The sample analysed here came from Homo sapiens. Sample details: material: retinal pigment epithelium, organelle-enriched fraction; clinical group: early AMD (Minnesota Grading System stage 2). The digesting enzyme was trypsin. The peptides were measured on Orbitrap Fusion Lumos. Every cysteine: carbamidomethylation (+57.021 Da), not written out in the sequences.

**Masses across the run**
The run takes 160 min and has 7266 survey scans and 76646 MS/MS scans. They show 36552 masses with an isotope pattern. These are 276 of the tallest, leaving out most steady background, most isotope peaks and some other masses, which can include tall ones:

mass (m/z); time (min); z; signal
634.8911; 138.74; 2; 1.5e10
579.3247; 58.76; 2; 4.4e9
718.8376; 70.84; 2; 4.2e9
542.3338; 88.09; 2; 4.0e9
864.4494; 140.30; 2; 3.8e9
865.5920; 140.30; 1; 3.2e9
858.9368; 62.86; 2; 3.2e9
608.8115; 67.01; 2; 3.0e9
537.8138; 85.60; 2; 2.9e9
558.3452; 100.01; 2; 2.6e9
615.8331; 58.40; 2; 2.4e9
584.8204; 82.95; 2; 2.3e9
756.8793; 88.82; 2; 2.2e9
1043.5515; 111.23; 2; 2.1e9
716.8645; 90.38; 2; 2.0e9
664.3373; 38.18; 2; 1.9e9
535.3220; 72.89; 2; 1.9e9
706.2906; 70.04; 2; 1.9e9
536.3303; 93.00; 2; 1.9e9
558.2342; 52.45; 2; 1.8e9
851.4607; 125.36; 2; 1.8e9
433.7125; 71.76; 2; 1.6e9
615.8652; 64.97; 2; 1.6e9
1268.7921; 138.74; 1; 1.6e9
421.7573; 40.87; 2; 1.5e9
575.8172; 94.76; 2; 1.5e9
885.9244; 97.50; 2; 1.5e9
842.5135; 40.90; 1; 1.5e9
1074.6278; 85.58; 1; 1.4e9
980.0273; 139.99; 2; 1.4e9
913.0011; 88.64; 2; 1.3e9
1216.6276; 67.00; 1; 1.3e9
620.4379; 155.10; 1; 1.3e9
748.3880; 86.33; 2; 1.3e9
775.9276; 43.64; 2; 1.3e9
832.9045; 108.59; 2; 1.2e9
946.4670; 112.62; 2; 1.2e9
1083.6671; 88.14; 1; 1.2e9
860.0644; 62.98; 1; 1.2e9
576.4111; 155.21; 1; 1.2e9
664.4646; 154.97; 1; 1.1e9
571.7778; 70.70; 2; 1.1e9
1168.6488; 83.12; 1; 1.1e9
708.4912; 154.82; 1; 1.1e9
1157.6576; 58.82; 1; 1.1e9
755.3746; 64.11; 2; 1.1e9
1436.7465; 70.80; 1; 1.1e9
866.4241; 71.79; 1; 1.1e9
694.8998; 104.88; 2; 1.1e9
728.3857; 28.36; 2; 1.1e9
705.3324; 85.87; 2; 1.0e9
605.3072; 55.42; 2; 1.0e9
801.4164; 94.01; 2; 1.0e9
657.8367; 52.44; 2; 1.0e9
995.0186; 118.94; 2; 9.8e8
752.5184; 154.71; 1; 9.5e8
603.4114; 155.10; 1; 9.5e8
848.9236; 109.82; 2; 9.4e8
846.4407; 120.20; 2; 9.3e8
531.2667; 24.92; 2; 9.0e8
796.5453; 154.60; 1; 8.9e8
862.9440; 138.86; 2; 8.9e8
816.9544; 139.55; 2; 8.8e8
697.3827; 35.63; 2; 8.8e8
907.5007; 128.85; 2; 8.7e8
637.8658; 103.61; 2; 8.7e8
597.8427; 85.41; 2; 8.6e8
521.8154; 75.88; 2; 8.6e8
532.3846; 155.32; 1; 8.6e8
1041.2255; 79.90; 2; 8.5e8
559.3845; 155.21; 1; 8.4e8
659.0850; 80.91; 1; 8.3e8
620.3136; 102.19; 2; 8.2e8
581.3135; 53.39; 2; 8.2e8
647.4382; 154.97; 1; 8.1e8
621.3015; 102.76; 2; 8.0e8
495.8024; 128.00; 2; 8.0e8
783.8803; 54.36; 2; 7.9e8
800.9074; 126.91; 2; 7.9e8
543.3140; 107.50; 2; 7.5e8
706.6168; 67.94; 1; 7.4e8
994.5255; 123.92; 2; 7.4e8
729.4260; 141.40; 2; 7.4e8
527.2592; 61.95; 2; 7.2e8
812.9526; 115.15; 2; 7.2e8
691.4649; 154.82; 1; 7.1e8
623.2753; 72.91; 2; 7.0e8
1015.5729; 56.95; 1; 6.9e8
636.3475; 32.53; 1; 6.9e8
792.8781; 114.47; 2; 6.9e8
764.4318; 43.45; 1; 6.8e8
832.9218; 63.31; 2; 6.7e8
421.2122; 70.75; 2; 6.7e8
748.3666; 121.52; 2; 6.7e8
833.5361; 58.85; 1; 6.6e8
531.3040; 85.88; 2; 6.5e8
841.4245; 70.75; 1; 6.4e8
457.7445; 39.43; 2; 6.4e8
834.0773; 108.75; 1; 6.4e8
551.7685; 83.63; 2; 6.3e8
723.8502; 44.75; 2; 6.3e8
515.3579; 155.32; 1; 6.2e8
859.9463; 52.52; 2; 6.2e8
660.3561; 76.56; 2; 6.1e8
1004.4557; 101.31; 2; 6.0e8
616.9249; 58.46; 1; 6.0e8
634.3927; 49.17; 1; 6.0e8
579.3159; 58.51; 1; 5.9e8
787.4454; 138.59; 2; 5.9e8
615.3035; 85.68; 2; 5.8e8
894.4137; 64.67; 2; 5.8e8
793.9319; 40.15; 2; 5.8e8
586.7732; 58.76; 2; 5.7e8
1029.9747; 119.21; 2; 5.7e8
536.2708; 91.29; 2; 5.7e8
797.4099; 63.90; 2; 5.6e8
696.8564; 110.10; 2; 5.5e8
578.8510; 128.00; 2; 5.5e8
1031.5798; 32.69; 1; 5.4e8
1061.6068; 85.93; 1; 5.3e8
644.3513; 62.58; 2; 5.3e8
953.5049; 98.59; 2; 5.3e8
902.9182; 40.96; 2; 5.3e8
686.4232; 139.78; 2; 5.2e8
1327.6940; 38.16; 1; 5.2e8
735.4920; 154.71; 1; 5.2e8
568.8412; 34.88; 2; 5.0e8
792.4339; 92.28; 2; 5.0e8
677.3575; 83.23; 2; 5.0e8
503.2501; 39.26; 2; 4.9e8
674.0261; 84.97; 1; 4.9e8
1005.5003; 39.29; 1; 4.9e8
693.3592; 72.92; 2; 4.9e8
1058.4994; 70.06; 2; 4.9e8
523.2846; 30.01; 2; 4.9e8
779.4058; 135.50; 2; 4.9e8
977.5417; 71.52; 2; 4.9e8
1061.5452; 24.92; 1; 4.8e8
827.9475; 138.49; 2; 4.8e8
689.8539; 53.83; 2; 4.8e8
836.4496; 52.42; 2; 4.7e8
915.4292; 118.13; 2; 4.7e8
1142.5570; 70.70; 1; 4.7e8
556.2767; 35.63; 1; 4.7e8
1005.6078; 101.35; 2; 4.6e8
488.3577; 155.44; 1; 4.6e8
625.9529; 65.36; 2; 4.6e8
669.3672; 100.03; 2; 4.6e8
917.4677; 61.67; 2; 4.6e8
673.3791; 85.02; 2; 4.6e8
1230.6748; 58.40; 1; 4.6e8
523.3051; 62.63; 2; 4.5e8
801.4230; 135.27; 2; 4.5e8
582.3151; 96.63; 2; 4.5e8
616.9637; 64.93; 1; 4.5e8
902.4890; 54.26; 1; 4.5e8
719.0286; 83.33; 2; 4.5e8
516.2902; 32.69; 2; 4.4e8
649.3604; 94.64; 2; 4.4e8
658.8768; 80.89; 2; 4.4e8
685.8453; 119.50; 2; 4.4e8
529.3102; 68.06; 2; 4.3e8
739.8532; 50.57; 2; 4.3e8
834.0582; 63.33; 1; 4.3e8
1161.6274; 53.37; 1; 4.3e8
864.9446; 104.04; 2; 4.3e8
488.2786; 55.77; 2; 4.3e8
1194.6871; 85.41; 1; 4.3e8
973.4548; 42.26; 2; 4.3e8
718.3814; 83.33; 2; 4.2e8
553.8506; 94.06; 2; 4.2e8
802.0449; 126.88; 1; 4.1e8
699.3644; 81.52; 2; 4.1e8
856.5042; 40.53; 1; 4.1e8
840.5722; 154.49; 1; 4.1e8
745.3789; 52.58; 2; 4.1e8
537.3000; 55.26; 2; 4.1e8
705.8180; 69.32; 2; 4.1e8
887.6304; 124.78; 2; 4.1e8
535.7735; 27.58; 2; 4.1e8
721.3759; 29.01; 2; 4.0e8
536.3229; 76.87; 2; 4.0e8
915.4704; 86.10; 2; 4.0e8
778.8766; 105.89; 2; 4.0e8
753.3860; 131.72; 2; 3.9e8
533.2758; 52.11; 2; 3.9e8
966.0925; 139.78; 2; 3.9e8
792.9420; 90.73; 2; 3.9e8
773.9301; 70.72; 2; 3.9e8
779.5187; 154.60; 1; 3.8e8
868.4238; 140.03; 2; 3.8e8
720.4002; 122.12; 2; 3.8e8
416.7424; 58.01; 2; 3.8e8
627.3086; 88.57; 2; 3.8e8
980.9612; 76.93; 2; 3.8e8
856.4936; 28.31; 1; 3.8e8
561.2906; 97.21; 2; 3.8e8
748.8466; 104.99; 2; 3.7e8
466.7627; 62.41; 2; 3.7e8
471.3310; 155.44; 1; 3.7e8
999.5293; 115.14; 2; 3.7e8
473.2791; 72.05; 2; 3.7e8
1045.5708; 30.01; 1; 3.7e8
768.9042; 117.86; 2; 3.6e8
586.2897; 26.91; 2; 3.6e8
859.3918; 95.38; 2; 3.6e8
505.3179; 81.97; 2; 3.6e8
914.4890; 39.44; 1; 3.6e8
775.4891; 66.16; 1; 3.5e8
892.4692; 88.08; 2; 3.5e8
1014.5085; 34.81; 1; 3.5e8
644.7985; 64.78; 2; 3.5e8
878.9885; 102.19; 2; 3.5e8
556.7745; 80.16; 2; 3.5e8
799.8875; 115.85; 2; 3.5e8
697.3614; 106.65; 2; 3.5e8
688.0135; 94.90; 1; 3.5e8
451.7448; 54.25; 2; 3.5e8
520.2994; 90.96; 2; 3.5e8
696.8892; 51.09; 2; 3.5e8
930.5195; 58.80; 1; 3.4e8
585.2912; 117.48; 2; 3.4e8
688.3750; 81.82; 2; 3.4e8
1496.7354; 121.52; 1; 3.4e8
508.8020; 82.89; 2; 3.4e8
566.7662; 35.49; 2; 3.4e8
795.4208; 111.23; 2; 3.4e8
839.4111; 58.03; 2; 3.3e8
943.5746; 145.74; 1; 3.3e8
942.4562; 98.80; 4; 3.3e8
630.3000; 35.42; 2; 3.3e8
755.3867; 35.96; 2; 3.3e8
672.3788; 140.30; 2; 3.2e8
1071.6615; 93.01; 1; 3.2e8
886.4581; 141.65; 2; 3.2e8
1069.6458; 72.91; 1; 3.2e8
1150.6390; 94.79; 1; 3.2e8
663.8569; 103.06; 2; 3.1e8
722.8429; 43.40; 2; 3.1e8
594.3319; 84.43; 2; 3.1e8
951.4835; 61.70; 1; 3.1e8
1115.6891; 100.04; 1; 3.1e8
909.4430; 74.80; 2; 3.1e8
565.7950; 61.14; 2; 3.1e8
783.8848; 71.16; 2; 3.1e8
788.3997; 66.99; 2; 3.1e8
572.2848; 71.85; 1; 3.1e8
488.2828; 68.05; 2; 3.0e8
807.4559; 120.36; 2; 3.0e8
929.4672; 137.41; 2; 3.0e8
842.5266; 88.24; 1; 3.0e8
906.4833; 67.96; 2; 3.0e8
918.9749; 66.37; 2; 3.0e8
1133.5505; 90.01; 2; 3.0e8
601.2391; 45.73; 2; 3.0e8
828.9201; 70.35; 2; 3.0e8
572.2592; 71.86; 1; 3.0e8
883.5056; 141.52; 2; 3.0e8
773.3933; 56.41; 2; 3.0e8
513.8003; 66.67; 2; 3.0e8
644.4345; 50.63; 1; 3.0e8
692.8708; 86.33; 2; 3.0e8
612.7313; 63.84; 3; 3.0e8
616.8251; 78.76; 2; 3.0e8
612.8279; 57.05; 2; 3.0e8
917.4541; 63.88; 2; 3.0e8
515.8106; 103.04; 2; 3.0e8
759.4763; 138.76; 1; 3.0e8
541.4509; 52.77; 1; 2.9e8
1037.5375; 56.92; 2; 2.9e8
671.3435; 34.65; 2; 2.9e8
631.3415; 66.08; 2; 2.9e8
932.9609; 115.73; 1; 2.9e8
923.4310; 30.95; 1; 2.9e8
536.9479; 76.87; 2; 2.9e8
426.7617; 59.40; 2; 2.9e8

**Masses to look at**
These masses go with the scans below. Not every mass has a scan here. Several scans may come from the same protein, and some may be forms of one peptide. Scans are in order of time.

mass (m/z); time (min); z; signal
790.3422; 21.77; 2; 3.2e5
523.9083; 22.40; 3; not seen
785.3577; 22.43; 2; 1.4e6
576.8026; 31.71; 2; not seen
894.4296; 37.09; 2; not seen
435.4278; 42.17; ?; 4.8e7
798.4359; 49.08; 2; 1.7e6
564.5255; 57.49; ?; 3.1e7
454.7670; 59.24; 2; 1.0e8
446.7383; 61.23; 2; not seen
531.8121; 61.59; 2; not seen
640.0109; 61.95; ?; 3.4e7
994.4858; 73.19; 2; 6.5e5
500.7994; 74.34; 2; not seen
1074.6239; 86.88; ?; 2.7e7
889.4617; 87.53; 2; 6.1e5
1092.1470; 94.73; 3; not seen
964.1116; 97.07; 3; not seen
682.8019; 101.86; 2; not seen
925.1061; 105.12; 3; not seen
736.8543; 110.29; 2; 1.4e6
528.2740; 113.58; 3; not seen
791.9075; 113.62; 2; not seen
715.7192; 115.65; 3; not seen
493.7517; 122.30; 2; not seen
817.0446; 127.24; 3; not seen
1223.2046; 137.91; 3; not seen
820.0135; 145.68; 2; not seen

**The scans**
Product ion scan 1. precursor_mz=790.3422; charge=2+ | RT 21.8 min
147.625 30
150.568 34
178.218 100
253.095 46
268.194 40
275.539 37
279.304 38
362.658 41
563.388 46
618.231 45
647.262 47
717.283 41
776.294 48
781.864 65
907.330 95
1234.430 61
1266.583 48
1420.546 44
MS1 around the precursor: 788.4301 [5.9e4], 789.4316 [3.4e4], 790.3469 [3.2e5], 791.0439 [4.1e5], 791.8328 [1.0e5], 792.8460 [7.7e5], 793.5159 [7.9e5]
Putative IDs:
- HDDAHAEMPDDAKK (90%)
From: Nucleosome assembly protein 1-like 5 (NAP1L5, Q96NT1)
Matched peaks: 907.330 [b8]; 1234.430 [b11]; 776.294 [b7]; 647.262 [b6]; 253.095 [b2]; 717.283 [b13++]

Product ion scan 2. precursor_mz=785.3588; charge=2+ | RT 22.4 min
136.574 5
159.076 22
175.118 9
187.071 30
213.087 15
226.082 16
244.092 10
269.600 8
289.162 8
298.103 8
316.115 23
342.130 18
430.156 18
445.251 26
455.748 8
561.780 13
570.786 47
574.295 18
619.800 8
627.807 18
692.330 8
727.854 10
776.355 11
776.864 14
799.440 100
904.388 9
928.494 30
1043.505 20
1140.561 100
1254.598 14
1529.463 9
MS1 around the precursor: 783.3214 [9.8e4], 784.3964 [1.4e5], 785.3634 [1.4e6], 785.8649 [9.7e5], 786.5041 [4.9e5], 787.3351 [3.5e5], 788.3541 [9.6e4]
Putative IDs:
- DAENPDEPKEGVNR (99%)
From: Rab3 GTPase-activating protein non-catalytic subunit (RAB3GAP2, Q9H2M9)
Matched peaks: 799.440 [y7]; 1140.561 [y10]; 570.786 [y10++]; 928.494 [y8]; 187.071 [b2]; 445.251 [y4]; 316.115 [b3]; 159.076 [a2]; 1043.505 [y9]; 430.156 [b4]; 574.295 [y5]; 342.130 [int. PDE]; 627.807 [y11++]; 226.082 [int. EN-H2O]; 213.087 [int. PD]; 1254.598 [y11]; 561.780 [y10-H2O++]; 776.355 [precursor-H2O++]; 727.854 [y13++]; 244.092 [int. EN]; 175.118 [y1]; 455.748 [y8-H2O++]; 289.162 [y2]; 298.103 [b3-H2O]; 692.330 [y12++]

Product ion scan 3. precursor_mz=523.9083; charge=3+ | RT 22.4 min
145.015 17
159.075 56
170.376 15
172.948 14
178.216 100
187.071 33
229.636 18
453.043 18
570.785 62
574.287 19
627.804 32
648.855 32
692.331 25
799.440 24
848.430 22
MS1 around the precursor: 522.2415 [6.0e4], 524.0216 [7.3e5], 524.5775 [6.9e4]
Same neutral mass as scan 2, in a different charge state and at about the same time. The peaks in common include scan 2's b2, y5, y7, y10++, y11++ and y12++.
Putative IDs:
- DAENPDEPKEGVNR (90%)
From: Rab3 GTPase-activating protein non-catalytic subunit (RAB3GAP2, Q9H2M9)
Matched peaks: 570.785 [y10++]; 159.075 [a2]; 187.071 [b2]; 627.804 [y11++]; 692.331 [y12++]; 799.440 [y7]; 574.287 [y5]

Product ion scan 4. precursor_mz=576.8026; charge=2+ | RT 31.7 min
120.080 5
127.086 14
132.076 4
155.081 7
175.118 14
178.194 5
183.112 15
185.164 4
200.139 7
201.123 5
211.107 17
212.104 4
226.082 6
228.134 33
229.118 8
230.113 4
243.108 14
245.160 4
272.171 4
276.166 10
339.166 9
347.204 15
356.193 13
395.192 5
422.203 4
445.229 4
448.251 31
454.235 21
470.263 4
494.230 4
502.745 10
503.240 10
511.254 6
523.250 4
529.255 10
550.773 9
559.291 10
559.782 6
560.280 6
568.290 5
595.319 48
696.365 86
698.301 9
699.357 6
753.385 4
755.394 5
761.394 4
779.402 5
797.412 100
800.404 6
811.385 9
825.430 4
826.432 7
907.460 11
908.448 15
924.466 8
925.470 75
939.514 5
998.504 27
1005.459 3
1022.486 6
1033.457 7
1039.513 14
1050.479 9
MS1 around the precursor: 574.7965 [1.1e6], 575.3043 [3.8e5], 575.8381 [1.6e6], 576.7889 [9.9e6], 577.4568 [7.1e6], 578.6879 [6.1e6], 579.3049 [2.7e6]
Putative IDs:
- LNQTTFTATR (99%)
From: Cytochrome c oxidase subunit 2 (MT-CO2, P00403)
Matched peaks: 797.412 [y7]; 696.365 [y6]; 925.470 [y8]; 595.319 [y5]; 228.134 [b2]; 448.251 [y4]; 454.235 [y8-H2O++]; 211.107 [b2-NH3]; 347.204 [y3]; 908.448 [y8-NH3]; 1039.513 [y9]; 243.108 [int. NQ]; 175.118 [y1]; 356.193 [b3]; 907.460 [y8-H2O]; 276.166 [y2]; 339.166 [b3-NH3]; 200.139 [a2]; 511.254 [y9-H2O++]; 1022.486 [y9-NH3]; 779.402 [y7-H2O]; 568.290 [precursor-NH3++]; 120.080 [Imm-F]; 212.104 [int. QT-H2O]; 230.113 [int. QT]

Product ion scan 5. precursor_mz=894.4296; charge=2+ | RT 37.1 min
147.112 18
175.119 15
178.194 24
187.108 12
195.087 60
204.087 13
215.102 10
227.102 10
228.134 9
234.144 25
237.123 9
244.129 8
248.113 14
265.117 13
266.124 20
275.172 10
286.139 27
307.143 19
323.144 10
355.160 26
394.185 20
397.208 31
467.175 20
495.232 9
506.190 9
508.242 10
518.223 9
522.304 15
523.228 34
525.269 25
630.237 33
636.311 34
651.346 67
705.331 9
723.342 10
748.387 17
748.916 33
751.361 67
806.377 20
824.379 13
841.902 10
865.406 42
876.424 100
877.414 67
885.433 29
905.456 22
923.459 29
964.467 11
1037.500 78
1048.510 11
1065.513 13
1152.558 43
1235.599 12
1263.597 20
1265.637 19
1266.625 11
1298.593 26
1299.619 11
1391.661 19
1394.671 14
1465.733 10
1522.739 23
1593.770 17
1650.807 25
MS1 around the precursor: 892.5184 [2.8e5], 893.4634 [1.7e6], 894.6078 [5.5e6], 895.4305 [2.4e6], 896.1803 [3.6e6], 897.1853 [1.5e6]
Putative IDs:
- HGAGAEISTVNPEQYSK (99%)
From: Phosphatidylinositol 5-phosphate 4-kinase type-2 beta (PIP4K2B, P78356) (or a close relative)
Matched peaks: 1037.500 [b11]; 751.361 [y6]; 195.087 [b2]; 1152.558 [y10]; 865.406 [y7]; 523.228 [b6]; 636.311 [b7]; 397.208 [y3]; 923.459 [b10]; 885.433 [precursor-H2O++]; 355.160 [int. PEQ]; 234.144 [y2]; 1650.807 [y16]; 525.269 [y4]; 1522.739 [y14]; 905.456 [b10-H2O]; 1263.597 [b13]; 266.124 [b3]; 806.377 [b9-H2O]; 394.185 [b5]; 1265.637 [y11]; 1391.661 [b14]; 147.112 [y1]; 1593.770 [y15]; 248.113 [b3-H2O]; 1394.671 [y12]; 1065.513 [y9]; 824.379 [b9]; 1235.599 [a13]; 1048.510 [y9-NH3]; 964.467 [y8]; 508.242 [y4-NH3]; 323.144 [b4]; 723.342 [b8]; 1465.733 [y13]; 227.102 [int. PE]; 495.232 [a6]; 518.223 [int. PEQY]; 705.331 [b8-H2O]

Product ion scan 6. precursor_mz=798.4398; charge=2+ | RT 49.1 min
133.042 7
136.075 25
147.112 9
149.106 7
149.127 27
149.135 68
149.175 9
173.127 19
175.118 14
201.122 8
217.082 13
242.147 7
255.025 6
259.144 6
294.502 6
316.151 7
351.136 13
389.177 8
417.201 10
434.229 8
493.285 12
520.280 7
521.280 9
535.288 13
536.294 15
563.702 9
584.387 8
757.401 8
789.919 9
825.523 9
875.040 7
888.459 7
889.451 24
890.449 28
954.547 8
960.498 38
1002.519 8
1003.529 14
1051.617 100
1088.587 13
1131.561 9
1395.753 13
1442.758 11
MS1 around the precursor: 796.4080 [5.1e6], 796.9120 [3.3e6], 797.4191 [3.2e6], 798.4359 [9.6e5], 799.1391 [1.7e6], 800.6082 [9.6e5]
Putative IDs:
- SLDTQPEQLALRPK (99%)
From: Apoptosis-inducing factor 3 (AIFM3, Q96NN9)
Matched peaks: 1051.617 [y9]; 173.127 [a2]; 1395.753 [y12]; 417.201 [b4]; 147.112 [y1]; 789.919 [precursor-NH3++]; 825.523 [y7]; 584.387 [y5]; 201.122 [b2]; 316.151 [b3]

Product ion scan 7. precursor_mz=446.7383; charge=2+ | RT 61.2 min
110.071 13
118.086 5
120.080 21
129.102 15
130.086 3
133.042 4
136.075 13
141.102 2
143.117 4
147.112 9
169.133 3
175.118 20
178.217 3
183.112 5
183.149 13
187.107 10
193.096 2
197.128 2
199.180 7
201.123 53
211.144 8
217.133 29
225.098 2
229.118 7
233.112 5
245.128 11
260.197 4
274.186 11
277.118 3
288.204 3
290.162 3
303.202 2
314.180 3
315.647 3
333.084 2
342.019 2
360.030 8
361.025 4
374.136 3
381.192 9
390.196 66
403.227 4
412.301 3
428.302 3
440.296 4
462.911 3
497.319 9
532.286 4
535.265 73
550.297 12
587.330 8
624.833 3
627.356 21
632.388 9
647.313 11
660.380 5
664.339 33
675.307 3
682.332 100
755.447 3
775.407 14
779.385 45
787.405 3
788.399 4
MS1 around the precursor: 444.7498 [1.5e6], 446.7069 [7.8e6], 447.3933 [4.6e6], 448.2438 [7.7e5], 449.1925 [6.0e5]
Putative IDs:
- LPFSCLR (75%)
- other (25%)
From: Rab3 GTPase-activating protein non-catalytic subunit (RAB3GAP2, Q9H2M9), if the peptide is right
Matched peaks: 682.332 [y5]; 535.265 [y4]; 390.196 [y6++]; 779.385 [y6]; 217.133 [int. PF-CO]; 120.080 [Imm-F]; 175.118 [y1]; 183.149 [a2]; 245.128 [int. PF]; 381.192 [y6-H2O++]; 211.144 [b2]; 133.042 [Imm-C(cam)]; 288.204 [y2]
Probable co-eluting peptide: RGIIGYDV, charge 2, m/z 446.75; its peaks: 118.086 [y1]; 233.112 [y2]; 440.296 [b4]; 497.319 [b5]; 660.380 [b6]; 775.407 [b7]

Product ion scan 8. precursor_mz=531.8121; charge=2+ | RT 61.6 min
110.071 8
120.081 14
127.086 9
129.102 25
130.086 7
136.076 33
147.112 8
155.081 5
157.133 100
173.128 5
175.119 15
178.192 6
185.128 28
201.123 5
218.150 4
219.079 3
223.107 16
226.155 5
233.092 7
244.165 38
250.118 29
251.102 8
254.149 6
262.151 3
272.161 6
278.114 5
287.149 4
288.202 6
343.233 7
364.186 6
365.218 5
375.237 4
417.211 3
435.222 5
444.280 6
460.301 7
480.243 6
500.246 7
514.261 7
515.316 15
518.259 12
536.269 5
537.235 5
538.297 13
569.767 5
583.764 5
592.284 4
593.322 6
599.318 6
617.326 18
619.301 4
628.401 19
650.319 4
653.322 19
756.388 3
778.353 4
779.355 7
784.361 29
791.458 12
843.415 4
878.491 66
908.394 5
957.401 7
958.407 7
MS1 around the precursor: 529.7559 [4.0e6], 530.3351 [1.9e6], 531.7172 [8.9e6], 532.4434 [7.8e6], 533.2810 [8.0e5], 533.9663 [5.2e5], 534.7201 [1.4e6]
Putative IDs:
- AISYLATVPK (99%)
From: DnaJ homolog subfamily C member 25 (DNAJC25, Q9H1X3)
Matched peaks: 157.133 [a2]; 878.491 [y8]; 244.165 [y2]; 136.076 [Imm-Y]; 185.128 [b2]; 129.102 [y1-H2O]; 628.401 [y6]; 223.107 [int. SY-CO]; 515.316 [y5]; 791.458 [y7]; 147.112 [y1]; 251.102 [int. SY]; 343.233 [y3]; 233.092 [int. SY-H2O]; 130.086 [y1-NH3]; 444.280 [y4]; 254.149 [b3-H2O]; 272.161 [b3]; 364.186 [int. ISY]; 435.222 [b4]; 173.128 [int. IS-CO]; 226.155 [y2-H2O]; 201.123 [int. IS]; 417.211 [b4-H2O]

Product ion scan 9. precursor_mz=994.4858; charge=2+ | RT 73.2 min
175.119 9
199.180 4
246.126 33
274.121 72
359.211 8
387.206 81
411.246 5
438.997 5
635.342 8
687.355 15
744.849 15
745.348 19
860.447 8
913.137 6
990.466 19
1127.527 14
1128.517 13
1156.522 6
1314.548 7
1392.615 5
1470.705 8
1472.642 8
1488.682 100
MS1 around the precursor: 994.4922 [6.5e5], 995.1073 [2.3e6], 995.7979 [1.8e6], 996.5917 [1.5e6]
Putative IDs:
- CLLIPTYHSTDFEVHR (99%)
From: Dolichyl pyrophosphate Glc1Man9GlcNAc2 alpha-1,3-glucosyltransferase (ALG8, Q9BVK2)
Matched peaks: 1488.682 [y12]; 387.206 [b3]; 274.121 [b2]; 246.126 [a2]; 990.466 [y8]; 745.348 [y12++ 13C]; 687.355 [y5]; 744.849 [y12++]; 1127.527 [y9]; 175.119 [y1]; 359.211 [a3]; 411.246 [y3]

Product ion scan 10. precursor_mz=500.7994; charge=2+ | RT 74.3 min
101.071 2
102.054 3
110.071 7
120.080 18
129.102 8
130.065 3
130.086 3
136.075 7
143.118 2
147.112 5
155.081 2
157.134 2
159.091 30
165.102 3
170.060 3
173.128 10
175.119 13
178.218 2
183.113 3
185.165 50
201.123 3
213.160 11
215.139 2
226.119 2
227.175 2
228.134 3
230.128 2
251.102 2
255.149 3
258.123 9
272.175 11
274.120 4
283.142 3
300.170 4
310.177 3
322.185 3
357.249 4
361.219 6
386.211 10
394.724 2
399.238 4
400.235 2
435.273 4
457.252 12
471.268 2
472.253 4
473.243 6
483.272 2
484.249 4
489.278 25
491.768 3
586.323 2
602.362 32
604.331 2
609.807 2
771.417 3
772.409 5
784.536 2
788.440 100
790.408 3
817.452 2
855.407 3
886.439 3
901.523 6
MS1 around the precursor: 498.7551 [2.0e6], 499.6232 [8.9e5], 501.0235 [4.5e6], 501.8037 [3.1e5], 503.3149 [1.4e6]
Putative IDs:
- VIWLQSVR (99%)
From: Chaperone Ric-8A (RIC8A, Q9NPQ8)
Matched peaks: 788.440 [y6]; 185.165 [a2]; 602.362 [y5]; 159.091 [Imm-W]; 489.278 [y4]; 175.119 [y1]; 272.175 [int. IW-CO]; 213.160 [b2]; 386.211 [y6-NH3++]; 901.523 [y7]; 361.219 [y3]; 300.170 [int. IW]; 399.238 [b3]; 472.253 [y4-NH3]; 771.417 [y6-NH3]; 101.071 [Imm-Q]; 394.724 [y6++]; 471.268 [y4-H2O]

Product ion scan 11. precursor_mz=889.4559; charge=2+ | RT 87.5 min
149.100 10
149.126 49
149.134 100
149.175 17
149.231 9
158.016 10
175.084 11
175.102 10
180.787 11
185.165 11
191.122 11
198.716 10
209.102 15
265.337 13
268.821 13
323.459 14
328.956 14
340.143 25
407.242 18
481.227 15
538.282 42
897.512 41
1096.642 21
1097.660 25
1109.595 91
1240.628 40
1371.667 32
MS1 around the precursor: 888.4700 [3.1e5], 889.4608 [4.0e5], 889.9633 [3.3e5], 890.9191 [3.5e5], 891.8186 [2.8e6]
Putative IDs:
- VVAHMMPDLPNVGLER (90%)
From: Elongator complex protein 3 (ELP3, Q9H9T3)
Matched peaks: 1109.595 [y10]; 538.282 [b5]; 897.512 [y8]; 1240.628 [y11]; 1371.667 [y12]; 340.143 [int. AHM]; 407.242 [b4]

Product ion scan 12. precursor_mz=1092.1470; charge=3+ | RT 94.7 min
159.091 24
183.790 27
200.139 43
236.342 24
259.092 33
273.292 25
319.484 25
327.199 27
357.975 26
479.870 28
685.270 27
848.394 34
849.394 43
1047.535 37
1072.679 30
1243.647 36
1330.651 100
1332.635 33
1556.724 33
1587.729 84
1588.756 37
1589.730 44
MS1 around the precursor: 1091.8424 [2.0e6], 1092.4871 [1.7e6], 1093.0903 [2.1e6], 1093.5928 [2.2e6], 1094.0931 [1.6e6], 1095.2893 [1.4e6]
Putative IDs: unassigned

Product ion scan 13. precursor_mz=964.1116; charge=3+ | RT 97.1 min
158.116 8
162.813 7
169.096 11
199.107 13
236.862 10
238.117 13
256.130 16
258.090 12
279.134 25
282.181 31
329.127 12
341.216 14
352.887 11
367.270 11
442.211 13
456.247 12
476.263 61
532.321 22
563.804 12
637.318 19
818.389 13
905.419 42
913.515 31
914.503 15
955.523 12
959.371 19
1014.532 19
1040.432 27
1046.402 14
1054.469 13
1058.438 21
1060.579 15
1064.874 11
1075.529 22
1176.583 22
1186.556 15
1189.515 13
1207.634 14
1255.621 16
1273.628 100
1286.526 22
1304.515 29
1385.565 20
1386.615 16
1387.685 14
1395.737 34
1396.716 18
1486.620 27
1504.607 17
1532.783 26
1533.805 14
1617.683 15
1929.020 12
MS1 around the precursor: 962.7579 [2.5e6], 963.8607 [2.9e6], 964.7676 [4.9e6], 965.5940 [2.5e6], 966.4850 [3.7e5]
Putative IDs:
- EESSSGSSHAVMDISLPTGISANEEDLK (90%)
From: Complement C5 (C5, P01031)
Matched peaks: 1273.628 [y12]; 905.419 [y8]; 1304.515 [b13]; 1486.620 [b15-H2O]; 1040.432 [b11-H2O]; 1075.529 [y10]; 1176.583 [y11]; 1058.438 [b11]; 637.318 [y12++]; 959.371 [b10]; 1255.621 [y12-H2O]; 256.130 [int. PTG]; 238.117 [int. PTG-H2O]; 818.389 [y7]; 456.247 [int. PTGIS]

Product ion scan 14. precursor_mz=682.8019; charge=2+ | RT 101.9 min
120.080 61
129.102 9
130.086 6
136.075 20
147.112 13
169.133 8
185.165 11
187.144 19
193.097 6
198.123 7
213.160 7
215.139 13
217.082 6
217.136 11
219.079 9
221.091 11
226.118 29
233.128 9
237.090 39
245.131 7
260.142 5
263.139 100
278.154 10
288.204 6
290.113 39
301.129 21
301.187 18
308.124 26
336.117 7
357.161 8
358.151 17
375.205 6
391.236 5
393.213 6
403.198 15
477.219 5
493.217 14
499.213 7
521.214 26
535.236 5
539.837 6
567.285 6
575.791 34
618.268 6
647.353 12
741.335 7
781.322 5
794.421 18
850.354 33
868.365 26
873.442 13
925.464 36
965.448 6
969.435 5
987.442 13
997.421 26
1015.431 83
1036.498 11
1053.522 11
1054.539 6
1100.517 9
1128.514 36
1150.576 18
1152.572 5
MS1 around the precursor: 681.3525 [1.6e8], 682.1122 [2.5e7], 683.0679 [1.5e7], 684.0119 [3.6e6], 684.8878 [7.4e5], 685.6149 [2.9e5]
Putative IDs:
- YHGYPYSFLMS (99%)
From: Dolichyl-diphosphooligosaccharide--protein glycosyltransferase subunit MAGT1 (MAGT1, Q9H0U3)
Matched peaks: 1015.431 [b8]; 120.080 [Imm-F]; 237.090 [y2]; 1128.514 [b9]; 850.354 [b7-H2O]; 521.214 [b4]; 868.365 [b7]; 997.421 [b8-H2O]; 301.129 [b2]; 136.075 [Imm-Y]; 358.151 [b3]; 493.217 [a4]; 987.442 [a8]; 1100.517 [a9]; 219.079 [y2-H2O]; 499.213 [b8-H2O++]; 618.268 [b5]; 781.322 [b6]

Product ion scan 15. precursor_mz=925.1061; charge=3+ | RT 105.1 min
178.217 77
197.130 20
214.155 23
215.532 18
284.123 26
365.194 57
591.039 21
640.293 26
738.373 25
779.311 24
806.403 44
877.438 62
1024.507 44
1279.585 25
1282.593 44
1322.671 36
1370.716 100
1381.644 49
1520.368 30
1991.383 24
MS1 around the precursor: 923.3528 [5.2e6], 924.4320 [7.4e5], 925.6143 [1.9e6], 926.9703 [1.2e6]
Putative IDs:
- QLCAEHGISPEGIVEEFATEGTDRK (90%)
From: Tubulin gamma-1 chain (TUBG1, P23258) (or a close relative)
Matched peaks: 877.438 [y8]; 1381.644 [y12]; 1024.507 [y9]; 806.403 [y7]; 1282.593 [y11]; 284.123 [int. PEG]; 640.293 [b12++]; 1279.585 [b12]; 779.311 [b7-NH3]; 214.155 [a2]

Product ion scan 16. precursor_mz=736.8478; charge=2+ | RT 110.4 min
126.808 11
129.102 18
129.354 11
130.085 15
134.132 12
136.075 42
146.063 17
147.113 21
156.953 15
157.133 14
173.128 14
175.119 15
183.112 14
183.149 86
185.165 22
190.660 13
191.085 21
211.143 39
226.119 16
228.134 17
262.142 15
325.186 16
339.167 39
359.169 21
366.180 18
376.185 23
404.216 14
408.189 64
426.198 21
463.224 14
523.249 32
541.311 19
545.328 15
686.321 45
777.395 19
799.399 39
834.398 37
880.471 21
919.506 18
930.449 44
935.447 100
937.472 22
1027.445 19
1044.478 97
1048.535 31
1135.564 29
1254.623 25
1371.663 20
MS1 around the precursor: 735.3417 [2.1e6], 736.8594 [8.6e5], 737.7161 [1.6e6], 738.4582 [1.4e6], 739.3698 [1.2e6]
Putative IDs:
- MSPINMLYFNDK (99%)
From: Growth/differentiation factor 11 (GDF11, O95390)
Matched peaks: 1044.478 [y8]; 686.321 [y5]; 930.449 [y7]; 136.075 [Imm-Y]; 799.399 [y6]; 523.249 [y4]; 1254.623 [y10]; 376.185 [y3]; 147.113 [y1]; 191.085 [a2]; 1027.445 [y8-NH3]; 129.102 [y1-H2O]; 325.186 [int. PIN]; 262.142 [y2]; 130.085 [y1-NH3]

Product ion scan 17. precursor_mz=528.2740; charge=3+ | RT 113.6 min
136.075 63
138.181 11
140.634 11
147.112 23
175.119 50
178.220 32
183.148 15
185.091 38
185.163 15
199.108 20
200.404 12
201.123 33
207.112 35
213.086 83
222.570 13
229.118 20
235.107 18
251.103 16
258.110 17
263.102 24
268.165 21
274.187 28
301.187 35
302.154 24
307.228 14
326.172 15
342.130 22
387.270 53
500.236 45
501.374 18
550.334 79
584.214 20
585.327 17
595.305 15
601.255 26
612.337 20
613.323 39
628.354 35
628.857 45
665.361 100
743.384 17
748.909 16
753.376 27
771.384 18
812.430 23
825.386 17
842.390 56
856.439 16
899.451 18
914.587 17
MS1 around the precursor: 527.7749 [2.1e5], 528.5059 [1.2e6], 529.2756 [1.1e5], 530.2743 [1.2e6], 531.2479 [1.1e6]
Putative IDs:
- TPTEALASFDYIVR (99%)
From: Prostaglandin E synthase 2 (PTGES2, Q9H7Z7)
Matched peaks: 665.361 [y5]; 550.334 [y4]; 136.075 [Imm-Y]; 387.270 [y3]; 175.119 [y1]; 500.236 [b5]; 613.323 [b6]; 207.112 [int. SF-CO]; 274.187 [y2]; 753.376 [b8-H2O]; 263.102 [int. FD]; 812.430 [y6]; 199.108 [b2]; 235.107 [int. SF]; 771.384 [b8]; 585.327 [a6]; 595.305 [b6-H2O]

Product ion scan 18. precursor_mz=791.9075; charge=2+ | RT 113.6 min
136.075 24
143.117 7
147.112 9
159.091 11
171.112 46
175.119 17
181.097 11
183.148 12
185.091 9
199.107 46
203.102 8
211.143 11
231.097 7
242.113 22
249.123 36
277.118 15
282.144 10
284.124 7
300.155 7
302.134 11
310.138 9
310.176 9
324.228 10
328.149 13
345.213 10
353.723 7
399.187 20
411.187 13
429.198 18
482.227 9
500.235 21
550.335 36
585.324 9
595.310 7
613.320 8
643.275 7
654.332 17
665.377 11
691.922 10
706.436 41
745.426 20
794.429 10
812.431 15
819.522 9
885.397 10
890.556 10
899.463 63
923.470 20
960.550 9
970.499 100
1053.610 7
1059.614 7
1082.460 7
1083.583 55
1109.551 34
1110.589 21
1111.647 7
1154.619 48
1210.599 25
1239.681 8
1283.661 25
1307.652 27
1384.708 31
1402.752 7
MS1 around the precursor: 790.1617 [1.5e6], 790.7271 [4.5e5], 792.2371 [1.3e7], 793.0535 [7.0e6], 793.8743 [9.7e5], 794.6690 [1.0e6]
The same neutral mass as scan 17, at another charge and at about the same time. The peaks in common include scan 17's b2, b5, b6, y1, y4 and y6.
Putative IDs:
- TPTEALASFDYIVR (99%)
From: Prostaglandin E synthase 2 (PTGES2, Q9H7Z7)
Matched peaks: 970.499 [y8]; 899.463 [y7]; 1083.583 [y9]; 1154.619 [y10]; 171.112 [a2]; 199.107 [b2]; 550.335 [y4]; 1384.708 [y12]; 1283.661 [y11]; 136.075 [Imm-Y]; 500.235 [b5]; 399.187 [int. PTEA]; 429.198 [b4]; 175.119 [y1]; 812.431 [y6]; 328.149 [int. PTE]; 411.187 [b4-H2O]; 181.097 [b2-H2O]; 302.134 [int. TEA]; 282.144 [b3-H2O]; 310.138 [int. PTE-H2O]; 585.324 [a6]; 482.227 [b5-H2O]; 203.102 [int. TE-CO]; 613.320 [b6]; 300.155 [b3]; 284.124 [int. TEA-H2O]; 231.097 [int. TE]; 595.310 [b6-H2O]

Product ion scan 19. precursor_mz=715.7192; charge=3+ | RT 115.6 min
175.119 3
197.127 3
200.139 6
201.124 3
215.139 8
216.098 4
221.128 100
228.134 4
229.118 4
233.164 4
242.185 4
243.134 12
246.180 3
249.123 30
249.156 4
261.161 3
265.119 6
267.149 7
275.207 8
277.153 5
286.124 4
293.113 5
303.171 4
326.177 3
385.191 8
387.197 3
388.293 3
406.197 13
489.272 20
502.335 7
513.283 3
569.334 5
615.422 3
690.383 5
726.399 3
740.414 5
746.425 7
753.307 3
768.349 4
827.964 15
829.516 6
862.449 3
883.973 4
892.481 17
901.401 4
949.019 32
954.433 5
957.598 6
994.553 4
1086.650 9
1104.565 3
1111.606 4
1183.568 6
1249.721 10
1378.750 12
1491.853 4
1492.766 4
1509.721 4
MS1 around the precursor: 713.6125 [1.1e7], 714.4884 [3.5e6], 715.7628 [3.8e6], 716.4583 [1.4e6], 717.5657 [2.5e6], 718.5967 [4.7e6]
Putative IDs:
- TFLEYLEYEKDVLNIKK (99%)
From: Rab3 GTPase-activating protein non-catalytic subunit (RAB3GAP2, Q9H2M9)
Matched peaks: 221.128 [a2]; 949.019 [y15++]; 249.123 [b2]; 892.481 [y14++]; 827.964 [y13++]; 406.197 [int. LEY]; 243.134 [int. LE]; 1378.750 [y11]; 1249.721 [y10]; 1086.650 [y9]; 275.207 [y2]; 215.139 [int. LE-CO]; 746.425 [y12++]; 502.335 [y4]; 265.119 [int. EY-CO]; 200.139 [int. LN-CO]; 829.516 [y7]; 957.598 [y8]; 277.153 [int. YL]; 293.113 [int. EY]; 1491.853 [y12]; 233.164 [int. FL-CO]; 242.185 [int. IK]; 228.134 [int. LN]; 883.973 [y14-NH3++]; 388.293 [y3]; 615.422 [y5]; 261.161 [int. FL]

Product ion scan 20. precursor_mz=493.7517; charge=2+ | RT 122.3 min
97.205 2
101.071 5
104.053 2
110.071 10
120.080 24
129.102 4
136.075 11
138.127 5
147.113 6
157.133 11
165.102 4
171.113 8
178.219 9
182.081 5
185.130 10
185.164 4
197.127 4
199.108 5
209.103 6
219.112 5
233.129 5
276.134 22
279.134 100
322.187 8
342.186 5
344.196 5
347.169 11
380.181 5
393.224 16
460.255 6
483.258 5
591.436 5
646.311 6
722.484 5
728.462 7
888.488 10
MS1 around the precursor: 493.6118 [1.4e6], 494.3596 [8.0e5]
Putative IDs:
- IAFQFTPY (98%)
From: Phosphatidylserine synthase 2 (PTDSS2, Q9BVG9)
Matched peaks: 279.134 [y2]; 120.080 [Imm-F]; 276.134 [int. FQ]; 347.169 [int. AFQ]; 136.075 [Imm-Y]; 157.133 [a2]; 185.130 [b2]; 171.113 [int. TP-CO]; 460.255 [b4]; 380.181 [y3]; 199.108 [int. TP]; 101.071 [Imm-Q]; 219.112 [int. AF]; 182.081 [y1]

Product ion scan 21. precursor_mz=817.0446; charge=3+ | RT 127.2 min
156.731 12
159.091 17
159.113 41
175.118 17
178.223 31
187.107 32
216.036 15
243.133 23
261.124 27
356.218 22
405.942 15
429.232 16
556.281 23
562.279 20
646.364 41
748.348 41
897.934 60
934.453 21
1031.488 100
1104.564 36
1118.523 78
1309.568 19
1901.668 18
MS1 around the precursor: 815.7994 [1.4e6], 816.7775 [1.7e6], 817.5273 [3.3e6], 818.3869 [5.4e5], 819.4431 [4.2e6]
Putative IDs:
- VAIDETWDSQSVSPWWQQMR (90%)
From: Rab3 GTPase-activating protein non-catalytic subunit (RAB3GAP2, Q9H2M9)
Matched peaks: 1031.488 [y7]; 1118.523 [y8]; 159.113 [int. SV-CO]; 748.348 [y5]; 187.107 [int. SV]; 934.453 [y6]; 562.279 [y4]; 159.091 [Imm-W]; 175.118 [y1]

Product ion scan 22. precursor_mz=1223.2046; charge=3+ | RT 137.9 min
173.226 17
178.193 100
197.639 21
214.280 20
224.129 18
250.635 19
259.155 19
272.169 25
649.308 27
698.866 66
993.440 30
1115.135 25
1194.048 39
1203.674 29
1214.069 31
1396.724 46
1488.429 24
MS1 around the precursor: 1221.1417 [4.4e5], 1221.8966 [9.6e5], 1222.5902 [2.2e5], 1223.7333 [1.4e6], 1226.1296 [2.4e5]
Putative IDs:
- AEDEECENDGVGGNLLCSYGTPPDSPGNLLSFPR picked at isotope +1 (60%)
- other (40%)
From: Phosphatidylinositol 5-phosphate 4-kinase type-2 beta (PIP4K2B, P78356), if the peptide is right
Matched peaks: 698.866 [y13++]; 1396.724 [y13]; 272.169 [y2]

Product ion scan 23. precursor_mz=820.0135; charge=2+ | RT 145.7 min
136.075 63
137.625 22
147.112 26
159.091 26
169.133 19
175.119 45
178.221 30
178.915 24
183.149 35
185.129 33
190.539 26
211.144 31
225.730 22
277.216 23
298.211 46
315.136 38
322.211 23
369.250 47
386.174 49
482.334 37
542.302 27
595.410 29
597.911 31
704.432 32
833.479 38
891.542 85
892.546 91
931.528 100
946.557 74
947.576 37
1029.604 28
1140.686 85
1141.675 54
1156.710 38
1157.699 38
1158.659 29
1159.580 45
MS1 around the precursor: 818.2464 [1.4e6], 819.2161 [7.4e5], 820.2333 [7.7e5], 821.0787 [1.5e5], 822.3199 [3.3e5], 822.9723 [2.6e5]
Putative IDs:
- AILLAILPMSLLSVGK (85%)
- other (15%)
From: Dolichyl pyrophosphate Glc1Man9GlcNAc2 alpha-1,3-glucosyltransferase (ALG8, Q9BVK2)
Matched peaks: 931.528 [y9]; 1140.686 [y11-NH3]; 298.211 [b3]; 1157.699 [y11]; 482.334 [b5]; 185.129 [b2]; 595.410 [b6]; 542.302 [int. PMSLL]; 147.112 [y1]

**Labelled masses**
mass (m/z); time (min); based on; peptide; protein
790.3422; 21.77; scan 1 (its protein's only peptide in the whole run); HDDAHAEMPDDAKK; NAP1L5 (rests on one peptide)
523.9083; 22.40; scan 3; DAENPDEPKEGVNR; RAB3GAP2
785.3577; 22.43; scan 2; DAENPDEPKEGVNR; RAB3GAP2
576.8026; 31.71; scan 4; LNQTTFTATR; MT-CO2
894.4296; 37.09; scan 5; HGAGAEISTVNPEQYSK; PIP4K2B (or a close relative)
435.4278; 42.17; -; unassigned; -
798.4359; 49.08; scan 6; SLDTQPEQLALRPK; AIFM3
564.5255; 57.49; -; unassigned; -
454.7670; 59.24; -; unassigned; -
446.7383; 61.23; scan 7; LPFSCLR (uncertain); RAB3GAP2, if the peptide is right
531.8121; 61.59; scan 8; AISYLATVPK; DNAJC25
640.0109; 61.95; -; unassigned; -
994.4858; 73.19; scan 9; CLLIPTYHSTDFEVHR; ALG8
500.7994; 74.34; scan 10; VIWLQSVR; RIC8A
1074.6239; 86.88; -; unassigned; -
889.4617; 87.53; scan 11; VVAHMMPDLPNVGLER; ELP3
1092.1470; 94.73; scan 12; unassigned; -
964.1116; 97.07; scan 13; EESSSGSSHAVMDISLPTGISANEEDLK; C5
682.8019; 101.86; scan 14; YHGYPYSFLMS; MAGT1
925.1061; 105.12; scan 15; QLCAEHGISPEGIVEEFATEGTDRK; TUBG1 (or a close relative)
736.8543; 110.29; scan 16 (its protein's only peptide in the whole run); MSPINMLYFNDK; GDF11 (rests on one peptide)
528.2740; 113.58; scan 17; TPTEALASFDYIVR; PTGES2
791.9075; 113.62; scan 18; TPTEALASFDYIVR; PTGES2
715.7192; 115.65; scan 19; TFLEYLEYEKDVLNIKK; RAB3GAP2
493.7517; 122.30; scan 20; IAFQFTPY; PTDSS2
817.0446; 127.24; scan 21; VAIDETWDSQSVSPWWQQMR; RAB3GAP2
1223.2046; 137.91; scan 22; AEDEECENDGVGGNLLCSYGTPPDSPGNLLSFPR picked at isotope +1 (uncertain); PIP4K2B, if the peptide is right
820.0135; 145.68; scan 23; AILLAILPMSLLSVGK; ALG8

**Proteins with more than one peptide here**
- Scans 2, 3, 19 and 21: 3 peptides of Rab3 GTPase-activating protein non-catalytic subunit (RAB3GAP2, Q9H2M9). These scans cover residues 712-728, 806-825 and 964-977 of its 1393 residues. Scan 7 may belong here too.
- Scans 9 and 23: 2 peptides of Dolichyl pyrophosphate Glc1Man9GlcNAc2 alpha-1,3-glucosyltransferase (ALG8, Q9BVK2). These scans cover residues 26-41 and 384-399 of its 526 residues.